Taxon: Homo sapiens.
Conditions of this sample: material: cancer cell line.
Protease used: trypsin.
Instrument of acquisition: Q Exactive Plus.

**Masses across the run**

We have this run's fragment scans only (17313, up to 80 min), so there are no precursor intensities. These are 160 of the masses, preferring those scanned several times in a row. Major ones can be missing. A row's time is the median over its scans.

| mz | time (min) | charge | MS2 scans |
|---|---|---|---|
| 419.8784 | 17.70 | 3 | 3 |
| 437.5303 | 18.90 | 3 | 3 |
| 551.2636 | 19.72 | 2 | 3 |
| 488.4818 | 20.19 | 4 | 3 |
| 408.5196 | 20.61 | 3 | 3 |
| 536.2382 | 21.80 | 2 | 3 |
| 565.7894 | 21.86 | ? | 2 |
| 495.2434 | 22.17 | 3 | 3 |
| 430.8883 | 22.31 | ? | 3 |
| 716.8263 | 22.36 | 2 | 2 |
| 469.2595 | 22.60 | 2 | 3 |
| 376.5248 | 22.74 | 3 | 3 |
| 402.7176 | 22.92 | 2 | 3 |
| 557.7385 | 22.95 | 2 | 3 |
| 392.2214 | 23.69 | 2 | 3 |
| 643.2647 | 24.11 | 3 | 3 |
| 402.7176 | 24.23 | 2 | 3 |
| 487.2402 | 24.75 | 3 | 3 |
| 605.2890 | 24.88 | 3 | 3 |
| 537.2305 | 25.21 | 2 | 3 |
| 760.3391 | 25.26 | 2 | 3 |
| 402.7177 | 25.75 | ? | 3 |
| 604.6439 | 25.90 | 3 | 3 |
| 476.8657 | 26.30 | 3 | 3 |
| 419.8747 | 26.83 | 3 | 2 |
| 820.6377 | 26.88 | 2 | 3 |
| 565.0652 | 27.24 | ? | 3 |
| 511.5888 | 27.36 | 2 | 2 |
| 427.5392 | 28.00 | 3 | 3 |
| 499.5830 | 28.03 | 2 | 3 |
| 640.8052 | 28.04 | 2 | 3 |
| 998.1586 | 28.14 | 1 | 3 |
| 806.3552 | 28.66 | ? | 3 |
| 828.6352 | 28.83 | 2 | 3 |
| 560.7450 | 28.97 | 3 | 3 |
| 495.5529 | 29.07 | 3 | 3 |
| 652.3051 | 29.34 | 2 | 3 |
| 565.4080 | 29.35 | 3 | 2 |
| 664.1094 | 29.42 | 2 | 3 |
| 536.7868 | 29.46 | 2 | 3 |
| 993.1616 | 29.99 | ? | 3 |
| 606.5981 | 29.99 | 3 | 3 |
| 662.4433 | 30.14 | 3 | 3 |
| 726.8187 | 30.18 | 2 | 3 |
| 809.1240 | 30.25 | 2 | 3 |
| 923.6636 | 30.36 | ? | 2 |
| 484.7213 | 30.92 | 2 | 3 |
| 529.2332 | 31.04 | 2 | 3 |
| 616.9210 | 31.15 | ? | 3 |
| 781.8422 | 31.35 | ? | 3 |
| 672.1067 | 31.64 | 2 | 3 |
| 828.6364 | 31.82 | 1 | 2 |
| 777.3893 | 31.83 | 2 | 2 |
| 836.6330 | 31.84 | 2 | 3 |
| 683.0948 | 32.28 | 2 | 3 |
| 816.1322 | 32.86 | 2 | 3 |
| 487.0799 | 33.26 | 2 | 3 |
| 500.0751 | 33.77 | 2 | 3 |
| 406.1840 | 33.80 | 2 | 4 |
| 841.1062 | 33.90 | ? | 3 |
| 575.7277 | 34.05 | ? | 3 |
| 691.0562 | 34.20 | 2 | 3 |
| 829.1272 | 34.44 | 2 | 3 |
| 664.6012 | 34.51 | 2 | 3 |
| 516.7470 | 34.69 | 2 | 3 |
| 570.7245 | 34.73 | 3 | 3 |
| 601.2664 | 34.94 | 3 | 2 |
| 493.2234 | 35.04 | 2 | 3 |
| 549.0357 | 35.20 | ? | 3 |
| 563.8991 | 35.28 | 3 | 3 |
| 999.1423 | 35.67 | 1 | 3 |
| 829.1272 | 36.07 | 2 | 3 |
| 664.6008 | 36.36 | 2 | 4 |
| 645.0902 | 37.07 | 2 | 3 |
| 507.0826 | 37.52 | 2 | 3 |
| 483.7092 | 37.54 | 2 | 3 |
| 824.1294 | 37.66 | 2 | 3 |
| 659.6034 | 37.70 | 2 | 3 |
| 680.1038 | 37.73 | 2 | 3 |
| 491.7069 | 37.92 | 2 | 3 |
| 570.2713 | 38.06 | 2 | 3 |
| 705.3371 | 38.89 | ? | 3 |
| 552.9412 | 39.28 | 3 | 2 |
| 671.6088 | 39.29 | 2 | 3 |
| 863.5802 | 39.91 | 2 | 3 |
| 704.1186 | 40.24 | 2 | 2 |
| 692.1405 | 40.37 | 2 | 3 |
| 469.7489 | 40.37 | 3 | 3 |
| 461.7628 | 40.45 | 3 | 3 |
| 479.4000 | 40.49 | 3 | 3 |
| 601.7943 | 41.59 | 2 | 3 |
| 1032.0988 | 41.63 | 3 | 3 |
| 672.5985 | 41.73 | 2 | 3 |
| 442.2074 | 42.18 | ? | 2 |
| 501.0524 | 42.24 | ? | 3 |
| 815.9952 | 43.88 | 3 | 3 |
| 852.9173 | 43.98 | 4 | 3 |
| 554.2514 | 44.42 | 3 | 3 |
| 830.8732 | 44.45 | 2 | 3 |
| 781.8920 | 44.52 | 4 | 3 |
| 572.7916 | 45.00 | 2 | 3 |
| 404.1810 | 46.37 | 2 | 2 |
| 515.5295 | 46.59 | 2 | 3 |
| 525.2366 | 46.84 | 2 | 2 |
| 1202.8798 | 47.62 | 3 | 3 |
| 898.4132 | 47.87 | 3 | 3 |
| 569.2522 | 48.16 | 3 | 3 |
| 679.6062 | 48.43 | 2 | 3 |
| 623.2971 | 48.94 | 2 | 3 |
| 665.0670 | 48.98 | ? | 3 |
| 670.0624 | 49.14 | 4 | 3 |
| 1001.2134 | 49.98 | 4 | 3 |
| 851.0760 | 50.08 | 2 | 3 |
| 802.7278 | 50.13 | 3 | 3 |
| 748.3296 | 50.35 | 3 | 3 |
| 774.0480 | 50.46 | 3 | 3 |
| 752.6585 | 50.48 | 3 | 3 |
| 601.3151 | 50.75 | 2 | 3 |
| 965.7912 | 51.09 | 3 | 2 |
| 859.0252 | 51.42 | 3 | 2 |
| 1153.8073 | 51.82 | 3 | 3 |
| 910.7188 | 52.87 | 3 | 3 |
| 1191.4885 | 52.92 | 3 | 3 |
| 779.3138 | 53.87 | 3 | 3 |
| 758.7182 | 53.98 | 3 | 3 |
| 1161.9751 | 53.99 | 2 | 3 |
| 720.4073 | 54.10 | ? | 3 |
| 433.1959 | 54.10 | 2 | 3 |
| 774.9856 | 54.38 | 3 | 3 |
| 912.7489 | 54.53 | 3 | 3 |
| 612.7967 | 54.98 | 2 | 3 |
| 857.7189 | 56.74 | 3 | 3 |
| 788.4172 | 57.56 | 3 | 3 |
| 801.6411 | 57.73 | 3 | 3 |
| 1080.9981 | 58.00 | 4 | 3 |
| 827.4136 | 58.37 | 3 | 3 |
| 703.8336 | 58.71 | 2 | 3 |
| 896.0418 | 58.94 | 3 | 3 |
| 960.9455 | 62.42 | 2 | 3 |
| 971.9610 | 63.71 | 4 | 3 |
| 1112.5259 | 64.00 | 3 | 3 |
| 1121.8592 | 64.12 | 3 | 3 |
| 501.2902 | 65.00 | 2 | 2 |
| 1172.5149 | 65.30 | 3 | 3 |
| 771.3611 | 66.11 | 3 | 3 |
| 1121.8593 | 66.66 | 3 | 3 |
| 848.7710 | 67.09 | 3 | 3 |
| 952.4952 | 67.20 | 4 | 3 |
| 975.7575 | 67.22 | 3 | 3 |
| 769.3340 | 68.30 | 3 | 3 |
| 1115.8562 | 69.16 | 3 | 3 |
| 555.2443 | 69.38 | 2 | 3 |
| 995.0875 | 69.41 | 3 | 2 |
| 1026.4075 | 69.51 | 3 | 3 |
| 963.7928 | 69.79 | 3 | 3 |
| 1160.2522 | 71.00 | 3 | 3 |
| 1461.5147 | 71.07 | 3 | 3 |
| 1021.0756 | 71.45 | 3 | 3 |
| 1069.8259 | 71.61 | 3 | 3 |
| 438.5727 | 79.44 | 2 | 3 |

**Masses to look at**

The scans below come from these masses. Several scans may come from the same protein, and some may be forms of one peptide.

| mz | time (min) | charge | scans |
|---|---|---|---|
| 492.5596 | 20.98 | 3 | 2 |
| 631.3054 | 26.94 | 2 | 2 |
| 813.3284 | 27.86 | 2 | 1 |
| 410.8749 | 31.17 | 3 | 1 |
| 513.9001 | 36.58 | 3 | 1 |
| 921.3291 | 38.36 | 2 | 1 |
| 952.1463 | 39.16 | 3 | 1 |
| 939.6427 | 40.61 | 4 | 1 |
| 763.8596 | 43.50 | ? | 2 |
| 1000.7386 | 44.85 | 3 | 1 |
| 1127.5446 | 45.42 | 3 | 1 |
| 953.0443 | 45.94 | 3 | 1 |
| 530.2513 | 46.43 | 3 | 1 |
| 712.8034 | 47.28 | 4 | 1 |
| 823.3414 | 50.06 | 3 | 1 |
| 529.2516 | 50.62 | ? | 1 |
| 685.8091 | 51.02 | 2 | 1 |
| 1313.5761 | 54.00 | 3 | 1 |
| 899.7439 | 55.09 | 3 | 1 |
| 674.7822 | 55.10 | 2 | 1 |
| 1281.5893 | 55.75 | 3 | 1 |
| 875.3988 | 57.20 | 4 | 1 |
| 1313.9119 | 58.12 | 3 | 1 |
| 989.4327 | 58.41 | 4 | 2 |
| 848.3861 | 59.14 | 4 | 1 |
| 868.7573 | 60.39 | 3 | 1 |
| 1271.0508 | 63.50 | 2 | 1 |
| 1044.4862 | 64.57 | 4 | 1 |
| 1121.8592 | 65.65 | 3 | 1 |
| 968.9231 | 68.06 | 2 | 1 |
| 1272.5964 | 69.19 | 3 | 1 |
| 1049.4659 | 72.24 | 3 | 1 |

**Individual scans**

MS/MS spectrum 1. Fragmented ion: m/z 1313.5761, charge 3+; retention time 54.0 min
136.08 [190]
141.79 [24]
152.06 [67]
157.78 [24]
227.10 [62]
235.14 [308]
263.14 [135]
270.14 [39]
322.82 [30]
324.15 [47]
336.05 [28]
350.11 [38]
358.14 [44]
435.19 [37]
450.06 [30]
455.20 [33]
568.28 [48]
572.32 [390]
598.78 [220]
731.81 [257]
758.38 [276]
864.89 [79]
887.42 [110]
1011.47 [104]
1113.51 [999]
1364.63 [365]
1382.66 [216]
Peak labels: y5 (572.32); y7 (758.38); y8 (887.42); y10 (1113.51); y13^2 (731.81); b2 (263.14); y11-H3PO4^2 (598.78); y13-H3PO4 (1364.63); b5-H2O (568.28); a2 (235.14); internal EP (227.10); internal PAT (270.14); internal EPP (324.15); internal PAT(ph) (350.11); immonium Y (136.08)
ID: YVEPPEM(ox)IGPMRPEQFSDEVEPAT(ph)PEEGEPATQR (long shot, 30%) or YVEPPEMIGPM(ox)RPEQFSDEVEPAT(ph)PEEGEPATQR (long shot, 25%) or anything else (toss-up, 45%)

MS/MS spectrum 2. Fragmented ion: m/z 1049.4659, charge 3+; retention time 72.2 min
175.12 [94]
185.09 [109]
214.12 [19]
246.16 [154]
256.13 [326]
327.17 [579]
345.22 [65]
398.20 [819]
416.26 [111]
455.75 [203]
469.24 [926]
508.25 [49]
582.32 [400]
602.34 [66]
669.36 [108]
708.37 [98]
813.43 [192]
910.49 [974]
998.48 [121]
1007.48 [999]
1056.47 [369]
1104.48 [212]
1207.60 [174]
Peak labels: y1 (175.12); y2 (246.16); y3 (345.22); y4 (416.26); y5 (602.34); y8 (813.43); y9 (910.49); y9^2 (455.75); y26^2 (1056.47); b2 (185.09); b3 (256.13); b4 (327.17); b5 (398.20); b6 (469.24); b7 (582.32); b8 (669.36); y14-H3PO4 (1207.60); y26-H3PO4^2 (1007.48); b9-H2O (708.37); internal AAA (214.12)
ID: (ac)-AAAAAALSGAGT(ph)PPAGGGAGGGGAGGGGS(ph)PPGGWAVAR (very likely, 85%) or (ac)-AAAAAALS(ph)GAGTPPAGGGAGGGGAGGGGS(ph)PPGGWAVAR (long shot, 5%)

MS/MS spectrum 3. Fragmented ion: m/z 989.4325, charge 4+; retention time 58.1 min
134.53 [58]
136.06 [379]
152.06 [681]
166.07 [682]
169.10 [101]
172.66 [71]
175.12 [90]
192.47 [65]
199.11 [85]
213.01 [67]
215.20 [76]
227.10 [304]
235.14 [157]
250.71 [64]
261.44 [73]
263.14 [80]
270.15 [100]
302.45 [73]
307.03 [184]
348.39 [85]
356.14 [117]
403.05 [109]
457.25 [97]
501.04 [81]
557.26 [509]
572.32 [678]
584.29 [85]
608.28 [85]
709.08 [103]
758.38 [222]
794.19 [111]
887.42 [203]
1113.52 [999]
Peak labels: y1 (175.12); y5 (572.32); y7 (758.38); y8 (887.42); y10 (1113.52); y10^2 (557.26); b2 (263.14); y4-H2O (457.25); a2 (235.14); internal PA (169.10); internal EP-CO (199.11); internal EP (227.10); internal PAT (270.15); internal PEE (356.14)
ID: YVEPPEM(ox)IGPM(ox)RPEQFSDEVEPAT(ph)PEEGEPATQR (long shot, 35%) or YVEPPEM(ox)IGPM(ox)RPEQFS(ph)DEVEPATPEEGEPATQR (long shot, 25%) or anything else (toss-up, 40%)

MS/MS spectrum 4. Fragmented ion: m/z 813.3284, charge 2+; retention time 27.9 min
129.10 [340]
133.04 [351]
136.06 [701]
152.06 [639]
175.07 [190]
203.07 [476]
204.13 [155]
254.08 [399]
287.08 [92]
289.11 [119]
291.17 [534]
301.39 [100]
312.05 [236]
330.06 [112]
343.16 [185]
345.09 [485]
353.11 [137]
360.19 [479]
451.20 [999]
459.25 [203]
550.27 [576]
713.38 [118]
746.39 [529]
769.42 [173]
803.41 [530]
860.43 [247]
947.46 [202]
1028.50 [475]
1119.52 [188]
Peak labels: y2 (204.13); y3 (291.17); b2 (203.07); y1-H2O (129.10); a2 (175.07); immonium C(cam) (133.04)
ID: SDDSDEDEPC(cam)AISGK via the M+1 peak (toss-up, 60%) or anything else (toss-up, 40%)

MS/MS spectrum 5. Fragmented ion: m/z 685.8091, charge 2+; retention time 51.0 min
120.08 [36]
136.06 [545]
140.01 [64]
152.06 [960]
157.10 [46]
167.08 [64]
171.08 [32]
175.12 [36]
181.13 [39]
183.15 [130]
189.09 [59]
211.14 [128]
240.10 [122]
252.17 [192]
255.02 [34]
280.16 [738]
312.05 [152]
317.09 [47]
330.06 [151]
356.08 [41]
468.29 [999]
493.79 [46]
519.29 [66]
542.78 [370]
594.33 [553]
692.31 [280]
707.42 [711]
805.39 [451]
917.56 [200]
Peak labels: y1 (175.12); y4 (468.29); y6 (692.31); y7 (805.39); b2 (189.09); b3 (356.08); y6-H3PO4 (594.33); y7-H3PO4 (707.42); y9-H3PO4 (917.56); y10-H3PO4^2 (542.78); b2-H2O (171.08); internal PI-CO (183.15); internal PI (211.14)
ID: STS(ph)PIIGS(ph)PPVR (near certain, 98%)

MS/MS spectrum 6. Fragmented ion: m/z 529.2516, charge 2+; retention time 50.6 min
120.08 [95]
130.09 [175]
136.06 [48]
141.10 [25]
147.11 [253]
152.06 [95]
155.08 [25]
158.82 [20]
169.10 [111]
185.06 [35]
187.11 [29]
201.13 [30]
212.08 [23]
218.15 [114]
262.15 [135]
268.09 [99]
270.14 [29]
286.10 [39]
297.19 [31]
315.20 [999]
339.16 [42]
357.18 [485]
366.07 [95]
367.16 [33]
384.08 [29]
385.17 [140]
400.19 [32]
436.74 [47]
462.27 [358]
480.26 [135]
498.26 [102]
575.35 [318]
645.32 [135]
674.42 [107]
Peak labels: y1 (147.11); y2 (218.15); y3 (315.20); y4 (462.27); y5 (575.35); y6 (674.42); b3 (384.08); y1-NH3 (130.09); y2-NH3 (201.13); y3-H2O (297.19); y8-H2O^2 (436.74); b2-H3PO4 (185.06); b3-H3PO4 (286.10); b3-H2O (366.07); b4-H3PO4 (385.17); b5-H3PO4 (498.26); b6-H3PO4 (645.32); prec-H3PO4^2 (480.26); internal PA-CO (141.10); internal PA (169.10); immonium F (120.08)
ID: S(ph)DTVLFPAK (likely, 80%) or SDT(ph)VLFPAK (long shot, 15%)

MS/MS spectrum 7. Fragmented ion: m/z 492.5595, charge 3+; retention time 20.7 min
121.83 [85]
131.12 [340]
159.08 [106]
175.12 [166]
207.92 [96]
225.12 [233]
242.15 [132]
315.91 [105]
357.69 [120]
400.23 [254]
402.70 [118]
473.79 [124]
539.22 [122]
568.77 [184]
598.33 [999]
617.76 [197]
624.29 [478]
Peak labels: y1 (175.12); y3 (400.23); y5 (598.33); y11^2 (617.76); b2 (242.15); y7-H3PO4^2 (402.70); y11-H3PO4^2 (568.77); b2-NH3 (225.12); internal SA (159.08)
ID: LQSASSHS(ph)PTPQR (likely, 70%) or LQSASS(ph)HSPTPQR (long shot, 5%) or anything else (long shot, 25%)

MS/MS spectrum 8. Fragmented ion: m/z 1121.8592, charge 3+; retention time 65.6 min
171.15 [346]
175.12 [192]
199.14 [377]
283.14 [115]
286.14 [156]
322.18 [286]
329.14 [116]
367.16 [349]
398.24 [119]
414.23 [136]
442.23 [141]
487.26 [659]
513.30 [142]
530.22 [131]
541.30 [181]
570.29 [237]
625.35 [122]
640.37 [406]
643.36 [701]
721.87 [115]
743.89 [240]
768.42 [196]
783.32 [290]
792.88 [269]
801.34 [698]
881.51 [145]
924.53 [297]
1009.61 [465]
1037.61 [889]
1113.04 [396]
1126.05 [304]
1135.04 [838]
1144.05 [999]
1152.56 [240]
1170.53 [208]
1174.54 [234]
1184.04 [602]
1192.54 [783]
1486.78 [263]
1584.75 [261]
Peak labels: none made
ID: no reliable match

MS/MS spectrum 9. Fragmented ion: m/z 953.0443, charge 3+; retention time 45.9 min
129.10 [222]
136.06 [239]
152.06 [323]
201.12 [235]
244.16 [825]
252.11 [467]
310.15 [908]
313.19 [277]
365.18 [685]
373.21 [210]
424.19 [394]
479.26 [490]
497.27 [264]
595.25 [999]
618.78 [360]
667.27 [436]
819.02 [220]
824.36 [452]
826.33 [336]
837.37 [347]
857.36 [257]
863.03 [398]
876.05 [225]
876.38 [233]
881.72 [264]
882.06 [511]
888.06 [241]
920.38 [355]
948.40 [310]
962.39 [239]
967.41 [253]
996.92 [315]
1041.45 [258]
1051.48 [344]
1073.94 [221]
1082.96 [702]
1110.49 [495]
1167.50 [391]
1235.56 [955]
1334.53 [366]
Peak labels: y2 (244.16); y5 (595.25); y7 (837.37); b3 (310.15); b4 (424.19); b8 (826.33); y1-H2O (129.10); y3-H3PO4 (313.19); y5-H3PO4 (497.27); y8-H2O (948.40); y16-H3PO4^2 (967.41); b19-H3PO4^2 (1082.96); prec-H3PO4^3 (920.38)
ID: TAHNSEADLEES(ph)FNEHELEPSS(ph)PK (very likely, 90%)

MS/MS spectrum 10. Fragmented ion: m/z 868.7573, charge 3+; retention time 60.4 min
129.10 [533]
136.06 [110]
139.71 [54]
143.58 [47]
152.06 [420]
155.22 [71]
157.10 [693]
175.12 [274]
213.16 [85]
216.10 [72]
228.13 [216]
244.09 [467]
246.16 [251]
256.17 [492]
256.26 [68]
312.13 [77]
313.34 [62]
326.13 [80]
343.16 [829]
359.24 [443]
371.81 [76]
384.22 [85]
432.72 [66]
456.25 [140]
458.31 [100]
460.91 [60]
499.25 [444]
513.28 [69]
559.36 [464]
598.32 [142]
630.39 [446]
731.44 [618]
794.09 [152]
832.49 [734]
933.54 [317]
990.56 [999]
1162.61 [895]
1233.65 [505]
Peak labels: none made
ID: no peptide assigned

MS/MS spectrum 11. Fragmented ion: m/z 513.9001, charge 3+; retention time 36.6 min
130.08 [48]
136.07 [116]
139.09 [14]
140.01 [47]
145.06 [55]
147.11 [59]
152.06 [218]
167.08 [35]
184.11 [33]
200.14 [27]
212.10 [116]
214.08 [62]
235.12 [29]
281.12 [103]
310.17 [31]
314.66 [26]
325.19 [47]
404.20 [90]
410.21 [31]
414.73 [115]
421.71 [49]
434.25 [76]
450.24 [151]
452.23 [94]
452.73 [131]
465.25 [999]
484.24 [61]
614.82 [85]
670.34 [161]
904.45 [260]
Peak labels: y1 (147.11); y2 (310.17); y4 (484.24); y6 (670.34); y7^2 (404.20); y8 (904.45); y8^2 (452.73); y11^2 (614.82); y11^3 (410.21); b2 (145.06); y1-NH3 (130.08); b3-H3PO4 (214.08); internal PNL (325.19)
ID: SGS(ph)PNLPHSVSSYK (very likely, 95%)

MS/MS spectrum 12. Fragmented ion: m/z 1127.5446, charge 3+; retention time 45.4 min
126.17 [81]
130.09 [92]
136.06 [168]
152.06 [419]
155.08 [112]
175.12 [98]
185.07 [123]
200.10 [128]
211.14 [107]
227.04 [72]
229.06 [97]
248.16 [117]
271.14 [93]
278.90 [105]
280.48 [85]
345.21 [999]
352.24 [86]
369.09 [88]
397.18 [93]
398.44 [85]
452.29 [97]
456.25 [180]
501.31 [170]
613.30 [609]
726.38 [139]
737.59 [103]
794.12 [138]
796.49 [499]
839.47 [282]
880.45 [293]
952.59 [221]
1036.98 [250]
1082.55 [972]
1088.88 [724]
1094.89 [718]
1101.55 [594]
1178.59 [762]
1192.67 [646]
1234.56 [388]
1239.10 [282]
Peak labels: y2 (248.16); y3 (345.21); y7 (796.49); y12 (1192.67); y18^2 (880.45); b7 (613.30); b8 (726.38); b9 (839.47); y1-NH3 (130.09); y4-NH3 (456.25); b12-H3PO4 (1082.55); prec-H3PO4^3 (1094.89); internal PG (155.08); internal GAA (200.10); internal PL (211.14); internal GAAA (271.14); internal PGGGQ (397.18); internal QPLL (452.29)
ID: RGAAAADLLSSS(ph)PESQHGGTQSPGGGQPLLQPTK (toss-up, 55%) or RGAAAADLLS(ph)SSPESQHGGTQSPGGGQPLLQPTK (long shot, 15%) or RGAAAADLLSS(ph)SPESQHGGTQSPGGGQPLLQPTK (long shot, 15%) or anything else (long shot, 15%)

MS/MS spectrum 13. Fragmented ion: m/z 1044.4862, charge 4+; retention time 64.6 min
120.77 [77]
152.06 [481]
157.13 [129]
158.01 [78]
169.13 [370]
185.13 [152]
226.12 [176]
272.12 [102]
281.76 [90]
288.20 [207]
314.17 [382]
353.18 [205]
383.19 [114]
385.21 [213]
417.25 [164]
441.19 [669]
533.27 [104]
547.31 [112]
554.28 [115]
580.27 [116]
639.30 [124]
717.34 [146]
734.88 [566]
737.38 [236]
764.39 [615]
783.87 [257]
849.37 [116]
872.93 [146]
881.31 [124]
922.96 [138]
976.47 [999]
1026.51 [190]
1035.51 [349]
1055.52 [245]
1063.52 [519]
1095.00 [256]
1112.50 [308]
Peak labels: y2 (288.20); y3 (417.25); y6 (764.39); y8 (976.47); y13^2 (783.87); b2 (185.13); b3 (314.17); b4 (385.21); b8 (737.38); y13-H3PO4^2 (734.88); y17-H3PO4^2 (922.96); y19-H3PO4^2 (1035.51); a2 (157.13); internal PQ (226.12); internal AEA (272.12); internal APSP (353.18); internal DLGP (383.19); internal PVED (441.19); internal PVEDL (554.28); internal PTPVED (639.30)
ID: LAEAPSPAPTPS(ph)PTPVEDLGPQTSTSPGRLS(ph)PDFAEELR (toss-up, 40%) or LAEAPSPAPT(ph)PSPTPVEDLGPQTSTSPGRLS(ph)PDFAEELR (long shot, 20%) or LAEAPSPAPTPSPT(ph)PVEDLGPQTSTSPGRLS(ph)PDFAEELR (long shot, 20%) or LAEAPS(ph)PAPTPSPTPVEDLGPQTSTSPGRLS(ph)PDFAEELR (long shot, 5%)

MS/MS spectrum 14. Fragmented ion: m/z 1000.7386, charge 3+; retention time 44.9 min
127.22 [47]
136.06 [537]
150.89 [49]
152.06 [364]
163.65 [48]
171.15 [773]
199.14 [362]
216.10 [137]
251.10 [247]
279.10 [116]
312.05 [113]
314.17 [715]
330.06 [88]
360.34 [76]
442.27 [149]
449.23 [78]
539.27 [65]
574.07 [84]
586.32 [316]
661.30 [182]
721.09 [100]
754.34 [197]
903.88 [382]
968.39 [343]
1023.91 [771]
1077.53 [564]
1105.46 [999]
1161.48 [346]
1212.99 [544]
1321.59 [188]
Peak labels: y4 (442.27); y6 (586.32); y10 (1077.53); y10^2 (539.27); y12 (1321.59); y12^2 (661.30); y14^2 (754.34); b2 (199.14); b3 (314.17); y17-H3PO4^2 (903.88); y18-H3PO4^2 (968.39); a2 (171.15); internal SQ (216.10); internal YS (251.10); internal DY (279.10)
ID: VVDYSQFQES(ph)DDADEDYGRDSGPPTK (very likely, 90%)

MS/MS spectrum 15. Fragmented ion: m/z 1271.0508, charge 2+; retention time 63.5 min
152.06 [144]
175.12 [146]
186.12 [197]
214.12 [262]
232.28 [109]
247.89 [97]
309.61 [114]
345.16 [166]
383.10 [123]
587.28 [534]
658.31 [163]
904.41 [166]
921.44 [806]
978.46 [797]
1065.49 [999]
Peak labels: y1 (175.12); y5 (587.28); y6 (658.31); b2 (214.12); b3 (345.16); b9 (921.44); y10-H3PO4 (978.46); y11-H3PO4 (1065.49); b9-NH3 (904.41); a2 (186.12)
ID: NVMSAFGLTDDQVSGPPS(ph)APAEDR (very likely, 90%)

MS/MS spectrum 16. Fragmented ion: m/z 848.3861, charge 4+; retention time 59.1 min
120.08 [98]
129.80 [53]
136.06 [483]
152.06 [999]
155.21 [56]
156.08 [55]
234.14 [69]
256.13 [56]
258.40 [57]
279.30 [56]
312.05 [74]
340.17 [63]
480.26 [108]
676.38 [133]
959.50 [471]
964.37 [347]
Peak labels: y2 (234.14); y9 (959.50); y9^2 (480.26); b3-H3PO4 (340.17); b8-H3PO4 (964.37); internal PGT (256.13)
ID: RNS(ph)PM(ox)AQT(ph)PPC(cam)HLPNIPGVTSPGTLIEDSK (toss-up, 45%) or RNS(ph)PM(ox)AQTPPC(cam)HLPNIPGVTS(ph)PGTLIEDSK (long shot, 10%) or anything else (toss-up, 45%)

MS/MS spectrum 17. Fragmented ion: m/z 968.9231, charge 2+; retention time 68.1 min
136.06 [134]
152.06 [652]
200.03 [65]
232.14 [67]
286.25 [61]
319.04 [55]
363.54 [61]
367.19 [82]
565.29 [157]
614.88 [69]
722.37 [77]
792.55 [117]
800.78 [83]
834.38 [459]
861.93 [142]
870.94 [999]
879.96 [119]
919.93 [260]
Peak labels: y2 (232.14); y4 (565.29); y7 (834.38); b4-H3PO4 (367.19); prec-H3PO4^2 (919.93)
ID: T(ph)PVSPVKFS(ph)PGDFWGR (toss-up, 55%) or TPVS(ph)PVKFS(ph)PGDFWGR (long shot, 30%) or anything else (long shot, 15%)

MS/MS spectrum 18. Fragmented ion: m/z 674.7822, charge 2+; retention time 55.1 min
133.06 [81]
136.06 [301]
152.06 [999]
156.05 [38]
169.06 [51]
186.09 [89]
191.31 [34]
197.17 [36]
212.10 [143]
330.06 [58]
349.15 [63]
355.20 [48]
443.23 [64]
Peak labels: y1 (133.06); y4 (443.23); b2 (186.09); b3 (349.15); b2-NH3 (169.06)
ID: GQYYGGS(ph)LPNVN (toss-up, 40%) or GQYY(ph)GGSLPNVN (long shot, 25%) or GQY(ph)YGGSLPNVN (long shot, 5%) or anything else (long shot, 30%)

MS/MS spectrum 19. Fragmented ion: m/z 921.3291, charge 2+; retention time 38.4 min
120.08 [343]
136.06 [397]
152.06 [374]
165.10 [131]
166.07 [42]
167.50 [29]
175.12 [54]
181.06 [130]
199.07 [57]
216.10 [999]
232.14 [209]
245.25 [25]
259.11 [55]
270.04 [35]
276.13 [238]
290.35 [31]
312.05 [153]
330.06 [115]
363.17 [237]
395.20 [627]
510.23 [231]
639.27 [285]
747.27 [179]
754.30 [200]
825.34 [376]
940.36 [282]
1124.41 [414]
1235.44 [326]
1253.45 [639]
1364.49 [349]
Peak labels: y1 (175.12); y2 (232.14); y3 (395.20); y4 (510.23); y5 (639.27); y6 (754.30); y7 (825.34); y8 (940.36); b2 (216.10); b3 (363.17); y10-H3PO4 (1124.41); y11-H3PO4 (1253.45); b2-NH3 (199.07); internal QF (276.13); immonium F (120.08)
ID: SQFQES(ph)DDADEDYGR (near certain, 99%)

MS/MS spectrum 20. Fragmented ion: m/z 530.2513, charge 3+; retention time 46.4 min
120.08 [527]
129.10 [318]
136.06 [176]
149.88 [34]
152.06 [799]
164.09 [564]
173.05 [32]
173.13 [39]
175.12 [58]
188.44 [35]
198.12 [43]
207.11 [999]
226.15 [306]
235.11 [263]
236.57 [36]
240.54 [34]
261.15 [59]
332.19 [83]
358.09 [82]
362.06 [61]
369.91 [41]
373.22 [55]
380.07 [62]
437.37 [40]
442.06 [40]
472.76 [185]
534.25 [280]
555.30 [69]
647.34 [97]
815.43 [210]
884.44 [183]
Peak labels: y2 (261.15); y3 (332.19); y5 (534.25); y6 (647.34); y8 (815.43); b2 (235.11); y1-H2O (129.10); y9-H3PO4 (884.44); y11-H3PO4^2 (555.30); a2 (207.11); internal PK (226.15); internal FPK (373.22); immonium F (120.08)
ID: SFFPKS(ph)PALSDANK (near certain, 99%)

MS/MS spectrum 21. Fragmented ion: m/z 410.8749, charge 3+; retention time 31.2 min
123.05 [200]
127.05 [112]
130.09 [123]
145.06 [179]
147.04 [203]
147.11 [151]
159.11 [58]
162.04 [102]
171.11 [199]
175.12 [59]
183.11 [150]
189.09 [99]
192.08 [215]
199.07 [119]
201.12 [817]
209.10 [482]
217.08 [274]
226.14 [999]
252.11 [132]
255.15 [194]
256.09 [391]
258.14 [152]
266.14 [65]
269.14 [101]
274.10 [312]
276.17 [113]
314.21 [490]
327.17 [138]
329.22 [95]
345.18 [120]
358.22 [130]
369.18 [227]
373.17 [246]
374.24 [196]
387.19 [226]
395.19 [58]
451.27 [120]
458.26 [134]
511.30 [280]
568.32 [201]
Peak labels: none made
ID: none found

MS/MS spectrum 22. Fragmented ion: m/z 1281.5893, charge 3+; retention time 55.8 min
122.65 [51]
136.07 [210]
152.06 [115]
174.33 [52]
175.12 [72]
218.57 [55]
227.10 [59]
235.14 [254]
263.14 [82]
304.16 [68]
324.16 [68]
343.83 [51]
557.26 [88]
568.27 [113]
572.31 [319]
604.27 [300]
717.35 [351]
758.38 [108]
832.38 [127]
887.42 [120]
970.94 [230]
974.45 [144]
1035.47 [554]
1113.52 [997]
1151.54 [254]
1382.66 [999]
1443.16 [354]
Peak labels: y1 (175.12); y5 (572.31); y7 (758.38); y8 (887.42); y10^2 (557.26); y13 (1382.66); b2 (263.14); b5-H2O (568.27); a2 (235.14); internal EP (227.10)
ID: YVEPPEMIGPMRPEQFSDEVEPATPEEGEPATQR (toss-up, 60%) or anything else (toss-up, 40%)

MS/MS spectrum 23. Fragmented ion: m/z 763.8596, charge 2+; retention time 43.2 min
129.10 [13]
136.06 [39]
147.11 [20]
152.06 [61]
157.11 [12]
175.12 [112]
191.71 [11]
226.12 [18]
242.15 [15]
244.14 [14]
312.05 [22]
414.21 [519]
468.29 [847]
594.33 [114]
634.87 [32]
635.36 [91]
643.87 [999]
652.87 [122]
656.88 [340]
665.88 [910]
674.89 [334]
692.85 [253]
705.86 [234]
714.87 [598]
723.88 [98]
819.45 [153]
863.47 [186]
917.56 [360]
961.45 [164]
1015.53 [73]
Peak labels: y1 (175.12); y4 (468.29); y9 (1015.53); b2 (244.14); y1-H2O (157.11); y6-H3PO4 (594.33); y9-H3PO4 (917.56); b4-H3PO4 (414.21); b9-H3PO4 (961.45); prec-H3PO4^2 (714.87)
ID: RSTS(ph)PIIGS(ph)PPVR (very likely, 85%) or anything else (long shot, 15%)

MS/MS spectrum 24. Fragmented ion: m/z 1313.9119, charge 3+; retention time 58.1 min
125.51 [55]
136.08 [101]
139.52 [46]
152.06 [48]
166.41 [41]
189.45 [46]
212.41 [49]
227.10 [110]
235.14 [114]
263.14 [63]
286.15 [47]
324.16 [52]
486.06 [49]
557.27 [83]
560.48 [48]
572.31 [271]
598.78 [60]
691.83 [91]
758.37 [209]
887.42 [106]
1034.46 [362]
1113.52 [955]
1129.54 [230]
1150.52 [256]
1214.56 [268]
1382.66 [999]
Peak labels: y5 (572.31); y7 (758.37); y8 (887.42); y10 (1113.52); y10^2 (557.27); y11 (1214.56); y13 (1382.66); y13^2 (691.83); b2 (263.14); b10 (1129.54); y2-NH3 (286.15); y11-H2O^2 (598.78); a2 (235.14); internal EP (227.10); internal EPP (324.16); immonium Y (136.08)
ID: YVEPPEM(ox)IGPMRPEQFS(ph)DEVEPATPEEGEPATQR via the M+1 peak (long shot, 30%) or YVEPPEMIGPM(ox)RPEQFS(ph)DEVEPATPEEGEPATQR via the M+1 peak (long shot, 30%) or anything else (toss-up, 40%)

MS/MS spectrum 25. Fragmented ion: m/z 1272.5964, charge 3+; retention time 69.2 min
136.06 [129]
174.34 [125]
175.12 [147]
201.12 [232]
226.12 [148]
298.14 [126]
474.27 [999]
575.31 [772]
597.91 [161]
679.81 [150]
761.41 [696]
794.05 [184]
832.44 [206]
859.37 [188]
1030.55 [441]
Peak labels: y1 (175.12); y4 (474.27); y5 (575.31); y7 (761.41); y8 (832.44); y10 (1030.55); b9 (859.37); b3-H2O (298.14); a2 (201.12); internal PQ (226.12)
ID: DISAQEGASPASLMAMGTTSPQLSLSSS(ph)PTASVTPTTR (long shot, 35%) or DISAQEGASPASLMAMGTTSPQLSLS(ph)SSPTASVTPTTR (long shot, 10%) or DISAQEGASPASLMAMGTTSPQLSLSS(ph)SPTASVTPTTR (long shot, 5%) or anything else (toss-up, 50%)

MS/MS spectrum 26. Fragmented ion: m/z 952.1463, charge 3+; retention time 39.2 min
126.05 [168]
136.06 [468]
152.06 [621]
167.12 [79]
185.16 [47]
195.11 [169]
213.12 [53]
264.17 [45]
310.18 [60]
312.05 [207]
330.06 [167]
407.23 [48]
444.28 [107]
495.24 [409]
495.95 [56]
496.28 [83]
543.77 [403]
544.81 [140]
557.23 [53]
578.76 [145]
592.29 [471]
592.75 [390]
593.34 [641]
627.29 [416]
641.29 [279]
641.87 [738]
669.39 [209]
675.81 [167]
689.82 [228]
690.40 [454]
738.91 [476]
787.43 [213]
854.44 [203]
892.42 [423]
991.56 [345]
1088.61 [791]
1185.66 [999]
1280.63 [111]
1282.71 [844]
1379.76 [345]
Peak labels: y4 (444.28); y6 (669.39); y9 (991.56); y9^2 (496.28); y10 (1088.61); y10^2 (544.81); y11 (1185.66); y11^2 (593.34); y12 (1282.71); y12^2 (641.87); y13 (1379.76); y13^2 (690.40); y14^2 (738.91); y15^2 (787.43); b10^2 (592.75); b11^2 (641.29); b12^2 (689.82); b8-H3PO4 (892.42); b9-H3PO4^2 (495.24); b10-H3PO4^2 (543.77); b11-H3PO4^2 (592.29); b12-H3PO4 (1280.63); a2 (185.16); internal PP-CO (167.12); internal PP (195.11)
ID: VISHDRDS(ph)PPPPPPPPPPPQPQPSLK (likely, 70%) or VIS(ph)HDRDSPPPPPPPPPPPQPQPSLK (long shot, 20%)

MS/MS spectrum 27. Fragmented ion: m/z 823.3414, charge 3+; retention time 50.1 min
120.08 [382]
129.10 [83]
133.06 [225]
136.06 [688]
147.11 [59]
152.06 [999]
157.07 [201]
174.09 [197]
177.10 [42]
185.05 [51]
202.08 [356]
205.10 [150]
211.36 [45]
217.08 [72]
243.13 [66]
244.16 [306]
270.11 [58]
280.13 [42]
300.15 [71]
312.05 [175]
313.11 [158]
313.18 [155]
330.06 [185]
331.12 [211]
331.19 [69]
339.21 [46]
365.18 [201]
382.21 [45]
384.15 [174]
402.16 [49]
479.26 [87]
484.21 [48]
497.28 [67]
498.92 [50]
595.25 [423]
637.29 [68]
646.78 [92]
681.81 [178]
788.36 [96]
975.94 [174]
Peak labels: y1 (147.11); y2 (244.16); y5 (595.25); b2 (202.08); b3 (331.12); b4 (402.16); y1-H2O (129.10); y3-H3PO4 (313.18); b2-NH3 (185.05); b3-H2O (313.11); b4-H2O (384.15); a2 (174.09); internal ADL (300.15); immonium F (120.08)
ID: NSEADLEESFNEHELEPSS(ph)PK (likely, 65%) or NSEADLEESFNEHELEPS(ph)SPK (long shot, 25%)

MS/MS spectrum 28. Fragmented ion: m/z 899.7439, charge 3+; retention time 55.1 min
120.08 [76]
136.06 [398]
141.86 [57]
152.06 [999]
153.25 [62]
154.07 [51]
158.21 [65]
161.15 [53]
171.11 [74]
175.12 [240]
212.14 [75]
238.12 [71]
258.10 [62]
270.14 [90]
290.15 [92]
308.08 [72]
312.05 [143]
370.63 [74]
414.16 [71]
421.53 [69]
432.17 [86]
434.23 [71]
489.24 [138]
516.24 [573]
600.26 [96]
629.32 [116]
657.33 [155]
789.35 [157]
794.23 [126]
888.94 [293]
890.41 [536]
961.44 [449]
Peak labels: y1 (175.12); y2 (290.15); y4 (516.24); y5 (629.32); y6 (789.35); y7 (890.41); y8 (961.44); y17^2 (888.94); b5 (432.17); b7 (600.26); b5-H2O (414.16); internal APT (270.14)
ID: SADASPAPGS(ph)PPAPAPTALATC(cam)IPEDR (likely, 75%) or SADASPAPGSPPAPAPT(ph)ALATC(cam)IPEDR (long shot, 5%) or SADAS(ph)PAPGSPPAPAPTALATC(cam)IPEDR (long shot, 5%) or anything else (long shot, 15%)

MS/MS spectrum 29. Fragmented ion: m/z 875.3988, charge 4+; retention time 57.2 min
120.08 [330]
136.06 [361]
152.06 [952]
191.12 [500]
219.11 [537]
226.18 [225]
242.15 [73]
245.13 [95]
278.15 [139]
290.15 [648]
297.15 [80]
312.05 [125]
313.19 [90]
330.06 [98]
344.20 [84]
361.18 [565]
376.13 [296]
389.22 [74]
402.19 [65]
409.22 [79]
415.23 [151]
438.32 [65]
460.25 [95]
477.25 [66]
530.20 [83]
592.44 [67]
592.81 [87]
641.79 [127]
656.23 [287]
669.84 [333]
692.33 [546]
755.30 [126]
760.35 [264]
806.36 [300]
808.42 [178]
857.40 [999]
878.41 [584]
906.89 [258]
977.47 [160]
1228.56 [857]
Peak labels: y3 (409.22); y11^2 (641.79); b2 (219.11); b3 (290.15); b4 (361.18); b5 (460.25); b25^2 (1228.56); y11-H3PO4^2 (592.81); y13-H3PO4^2 (669.84); y14-H3PO4^2 (760.35); y16-H3PO4^2 (857.40); a2 (191.12); internal QL (242.15); internal PAQ (297.15); internal PPT(ph) (376.13); internal PPT(ph)PG (530.20); immonium F (120.08)
ID: AFAAVPTSHPPEDAPAQPPT(ph)PGPAAS(ph)PEQLSFR (very likely, 85%) or anything else (long shot, 15%)

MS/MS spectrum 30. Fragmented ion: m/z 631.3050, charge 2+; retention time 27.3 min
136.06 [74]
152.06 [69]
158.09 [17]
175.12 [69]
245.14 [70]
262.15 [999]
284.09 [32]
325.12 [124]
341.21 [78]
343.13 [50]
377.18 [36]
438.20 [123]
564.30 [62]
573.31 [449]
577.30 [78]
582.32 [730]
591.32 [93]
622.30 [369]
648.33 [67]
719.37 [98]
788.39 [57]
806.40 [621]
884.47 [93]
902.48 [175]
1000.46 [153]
Peak labels: none made
ID: no confident match

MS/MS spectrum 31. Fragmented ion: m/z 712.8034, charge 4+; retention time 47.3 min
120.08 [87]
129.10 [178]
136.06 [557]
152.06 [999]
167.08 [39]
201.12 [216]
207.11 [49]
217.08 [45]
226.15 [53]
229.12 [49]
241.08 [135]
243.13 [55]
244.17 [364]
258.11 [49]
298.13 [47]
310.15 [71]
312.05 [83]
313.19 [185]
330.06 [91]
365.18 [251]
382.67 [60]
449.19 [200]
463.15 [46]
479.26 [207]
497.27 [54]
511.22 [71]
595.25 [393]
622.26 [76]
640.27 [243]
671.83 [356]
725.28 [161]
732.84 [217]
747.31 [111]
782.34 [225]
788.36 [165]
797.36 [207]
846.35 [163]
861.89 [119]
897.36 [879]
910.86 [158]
Peak labels: y2 (244.17); y5 (595.25); y5^2 (298.13); y12^2 (747.31); b3 (310.15); b5 (511.22); b6 (640.27); b8 (782.34); b9 (897.36); b9^2 (449.19); y1-H2O (129.10); y2-H2O (226.15); y3-H3PO4 (313.19); y5-H3PO4 (497.27); y14-H2O^2 (846.35); y15-H2O^2 (910.86); b6-H2O (622.26); b8-H2O^2 (382.67); internal DL-CO (201.12); internal SE (217.08); internal DL (229.12); internal LE (243.13); internal AAD (258.11); immonium F (120.08)
ID: TAHNSEAADLEESFNEHELEPSS(ph)PK (very likely, 85%) or anything else (long shot, 15%)

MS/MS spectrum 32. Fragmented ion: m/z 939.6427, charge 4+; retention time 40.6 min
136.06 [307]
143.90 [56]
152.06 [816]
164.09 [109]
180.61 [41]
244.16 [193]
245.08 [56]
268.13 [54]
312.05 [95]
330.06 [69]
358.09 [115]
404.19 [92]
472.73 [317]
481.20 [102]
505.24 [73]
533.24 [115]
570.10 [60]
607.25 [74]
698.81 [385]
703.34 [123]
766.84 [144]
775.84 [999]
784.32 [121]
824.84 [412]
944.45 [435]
Peak labels: y2 (244.16); y3 (404.19); y4 (533.24); y6 (703.34); y9 (944.45); y9^2 (472.73); y17^2 (824.84); b15^2 (784.32); y15-H3PO4^2 (698.81); y17-H3PO4^2 (775.84); internal DE (245.08); internal PGPGGD (481.20)
ID: GDEDSSATPHQHGFTPSTPGTPGPGGDGS(ph)PGSGIEC(cam)PK (toss-up, 60%) or anything else (toss-up, 40%)

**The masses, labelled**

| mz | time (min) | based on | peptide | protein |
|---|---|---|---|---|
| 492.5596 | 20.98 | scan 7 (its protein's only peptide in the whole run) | LQSASSHS(ph)PTPQR (uncertain) | DNM2, if the peptide is right (rests on one peptide) |
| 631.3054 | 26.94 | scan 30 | not assigned | - |
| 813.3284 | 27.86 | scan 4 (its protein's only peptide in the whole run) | SDDSDEDEPC(cam)AISGK via the M+1 peak (uncertain) | DLC1, if the peptide is right (rests on one peptide) |
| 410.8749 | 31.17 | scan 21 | not assigned | - |
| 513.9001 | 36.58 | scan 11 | SGS(ph)PNLPHSVSSYK | RBM20 |
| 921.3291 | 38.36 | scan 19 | SQFQES(ph)DDADEDYGR | NUCKS1 |
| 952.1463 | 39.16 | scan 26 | VISHDRDS(ph)PPPPPPPPPPPQPQPSLK (site uncertain) | VIRMA |
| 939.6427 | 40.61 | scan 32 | GDEDSSATPHQHGFTPSTPGTPGPGGDGS(ph)PGSGIEC(cam)PK (uncertain) | ZFHX4, if the peptide is right |
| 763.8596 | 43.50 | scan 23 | RSTS(ph)PIIGS(ph)PPVR | PATL1 |
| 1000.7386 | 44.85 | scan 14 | VVDYSQFQES(ph)DDADEDYGRDSGPPTK | NUCKS1 |
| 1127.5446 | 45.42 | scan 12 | RGAAAADLLSSS(ph)PESQHGGTQSPGGGQPLLQPTK (site uncertain) | PTPN23 |
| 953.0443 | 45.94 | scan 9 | TAHNSEADLEES(ph)FNEHELEPSS(ph)PK | PHF6 |
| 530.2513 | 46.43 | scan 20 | SFFPKS(ph)PALSDANK | MSH6 |
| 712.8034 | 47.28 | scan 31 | TAHNSEAADLEESFNEHELEPSS(ph)PK | a variant or close relative of PHF6 |
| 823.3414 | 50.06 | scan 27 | NSEADLEESFNEHELEPSS(ph)PK (site uncertain) | PHF6 |
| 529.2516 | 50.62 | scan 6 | S(ph)DTVLFPAK (site uncertain) | DBF4 |
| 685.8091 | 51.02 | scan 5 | STS(ph)PIIGS(ph)PPVR | PATL1 |
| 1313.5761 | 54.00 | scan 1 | YVEPPEM(ox)IGPMRPEQFSDEVEPAT(ph)PEEGEPATQR (only a guess) | GAGE13 (or a close relative), if the peptide is right |
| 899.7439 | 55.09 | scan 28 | SADASPAPGS(ph)PPAPAPTALATC(cam)IPEDR (site uncertain) | UTF1 |
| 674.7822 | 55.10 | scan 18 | GQYYGGS(ph)LPNVN (only a guess) | CRTC1, if the peptide is right |
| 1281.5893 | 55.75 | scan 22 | YVEPPEMIGPMRPEQFSDEVEPATPEEGEPATQR (uncertain) | GAGE13 (or a close relative), if the peptide is right |
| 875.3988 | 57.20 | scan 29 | AFAAVPTSHPPEDAPAQPPT(ph)PGPAAS(ph)PEQLSFR | SCRIB |
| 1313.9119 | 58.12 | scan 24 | YVEPPEM(ox)IGPMRPEQFS(ph)DEVEPATPEEGEPATQR via the M+1 peak (only a guess) | GAGE13 (or a close relative), if the peptide is right |
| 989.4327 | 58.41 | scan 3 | YVEPPEM(ox)IGPM(ox)RPEQFSDEVEPAT(ph)PEEGEPATQR (only a guess) | GAGE13 (or a close relative), if the peptide is right |
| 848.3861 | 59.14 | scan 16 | RNS(ph)PM(ox)AQT(ph)PPC(cam)HLPNIPGVTSPGTLIEDSK (only a guess) | EIF4EBP2, if the peptide is right |
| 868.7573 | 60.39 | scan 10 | not assigned | - |
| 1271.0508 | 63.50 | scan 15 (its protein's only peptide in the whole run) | NVMSAFGLTDDQVSGPPS(ph)APAEDR | TFG (rests on one peptide) |
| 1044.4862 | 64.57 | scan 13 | LAEAPSPAPTPS(ph)PTPVEDLGPQTSTSPGRLS(ph)PDFAEELR (site uncertain) | a variant or close relative of SCRIB |
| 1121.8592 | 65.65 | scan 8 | not assigned | - |
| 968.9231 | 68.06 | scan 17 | T(ph)PVSPVKFS(ph)PGDFWGR (site uncertain) | RPS6KB1 |
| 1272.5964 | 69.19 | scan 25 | DISAQEGASPASLMAMGTTSPQLSLSSS(ph)PTASVTPTTR (only a guess) | SPECC1L, if the peptide is right |
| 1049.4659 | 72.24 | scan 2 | (ac)-AAAAAALSGAGT(ph)PPAGGGAGGGGAGGGGS(ph)PPGGWAVAR (site uncertain) | FOXK2 |

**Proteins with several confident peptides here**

- Scans 5 and 23: 2 peptides of Protein PAT1 homolog 1 (PATL1, Q86TB9). These scans cover residues 176-188 of its 770 residues.
- Scans 9, 27 and 31: 3 peptides of PHD finger protein 6 (PHF6, Q8IWS0) or of its close relatives.
- Scans 13 and 29: 2 peptides of Protein scribble homolog (SCRIB, Q14160) or of its close relatives.
- Scans 14 and 19: 2 peptides of Nuclear ubiquitous casein and cyclin-dependent kinase substrate 1 (NUCKS1, Q9H1E3). These scans cover residues 10-35 of its 243 residues.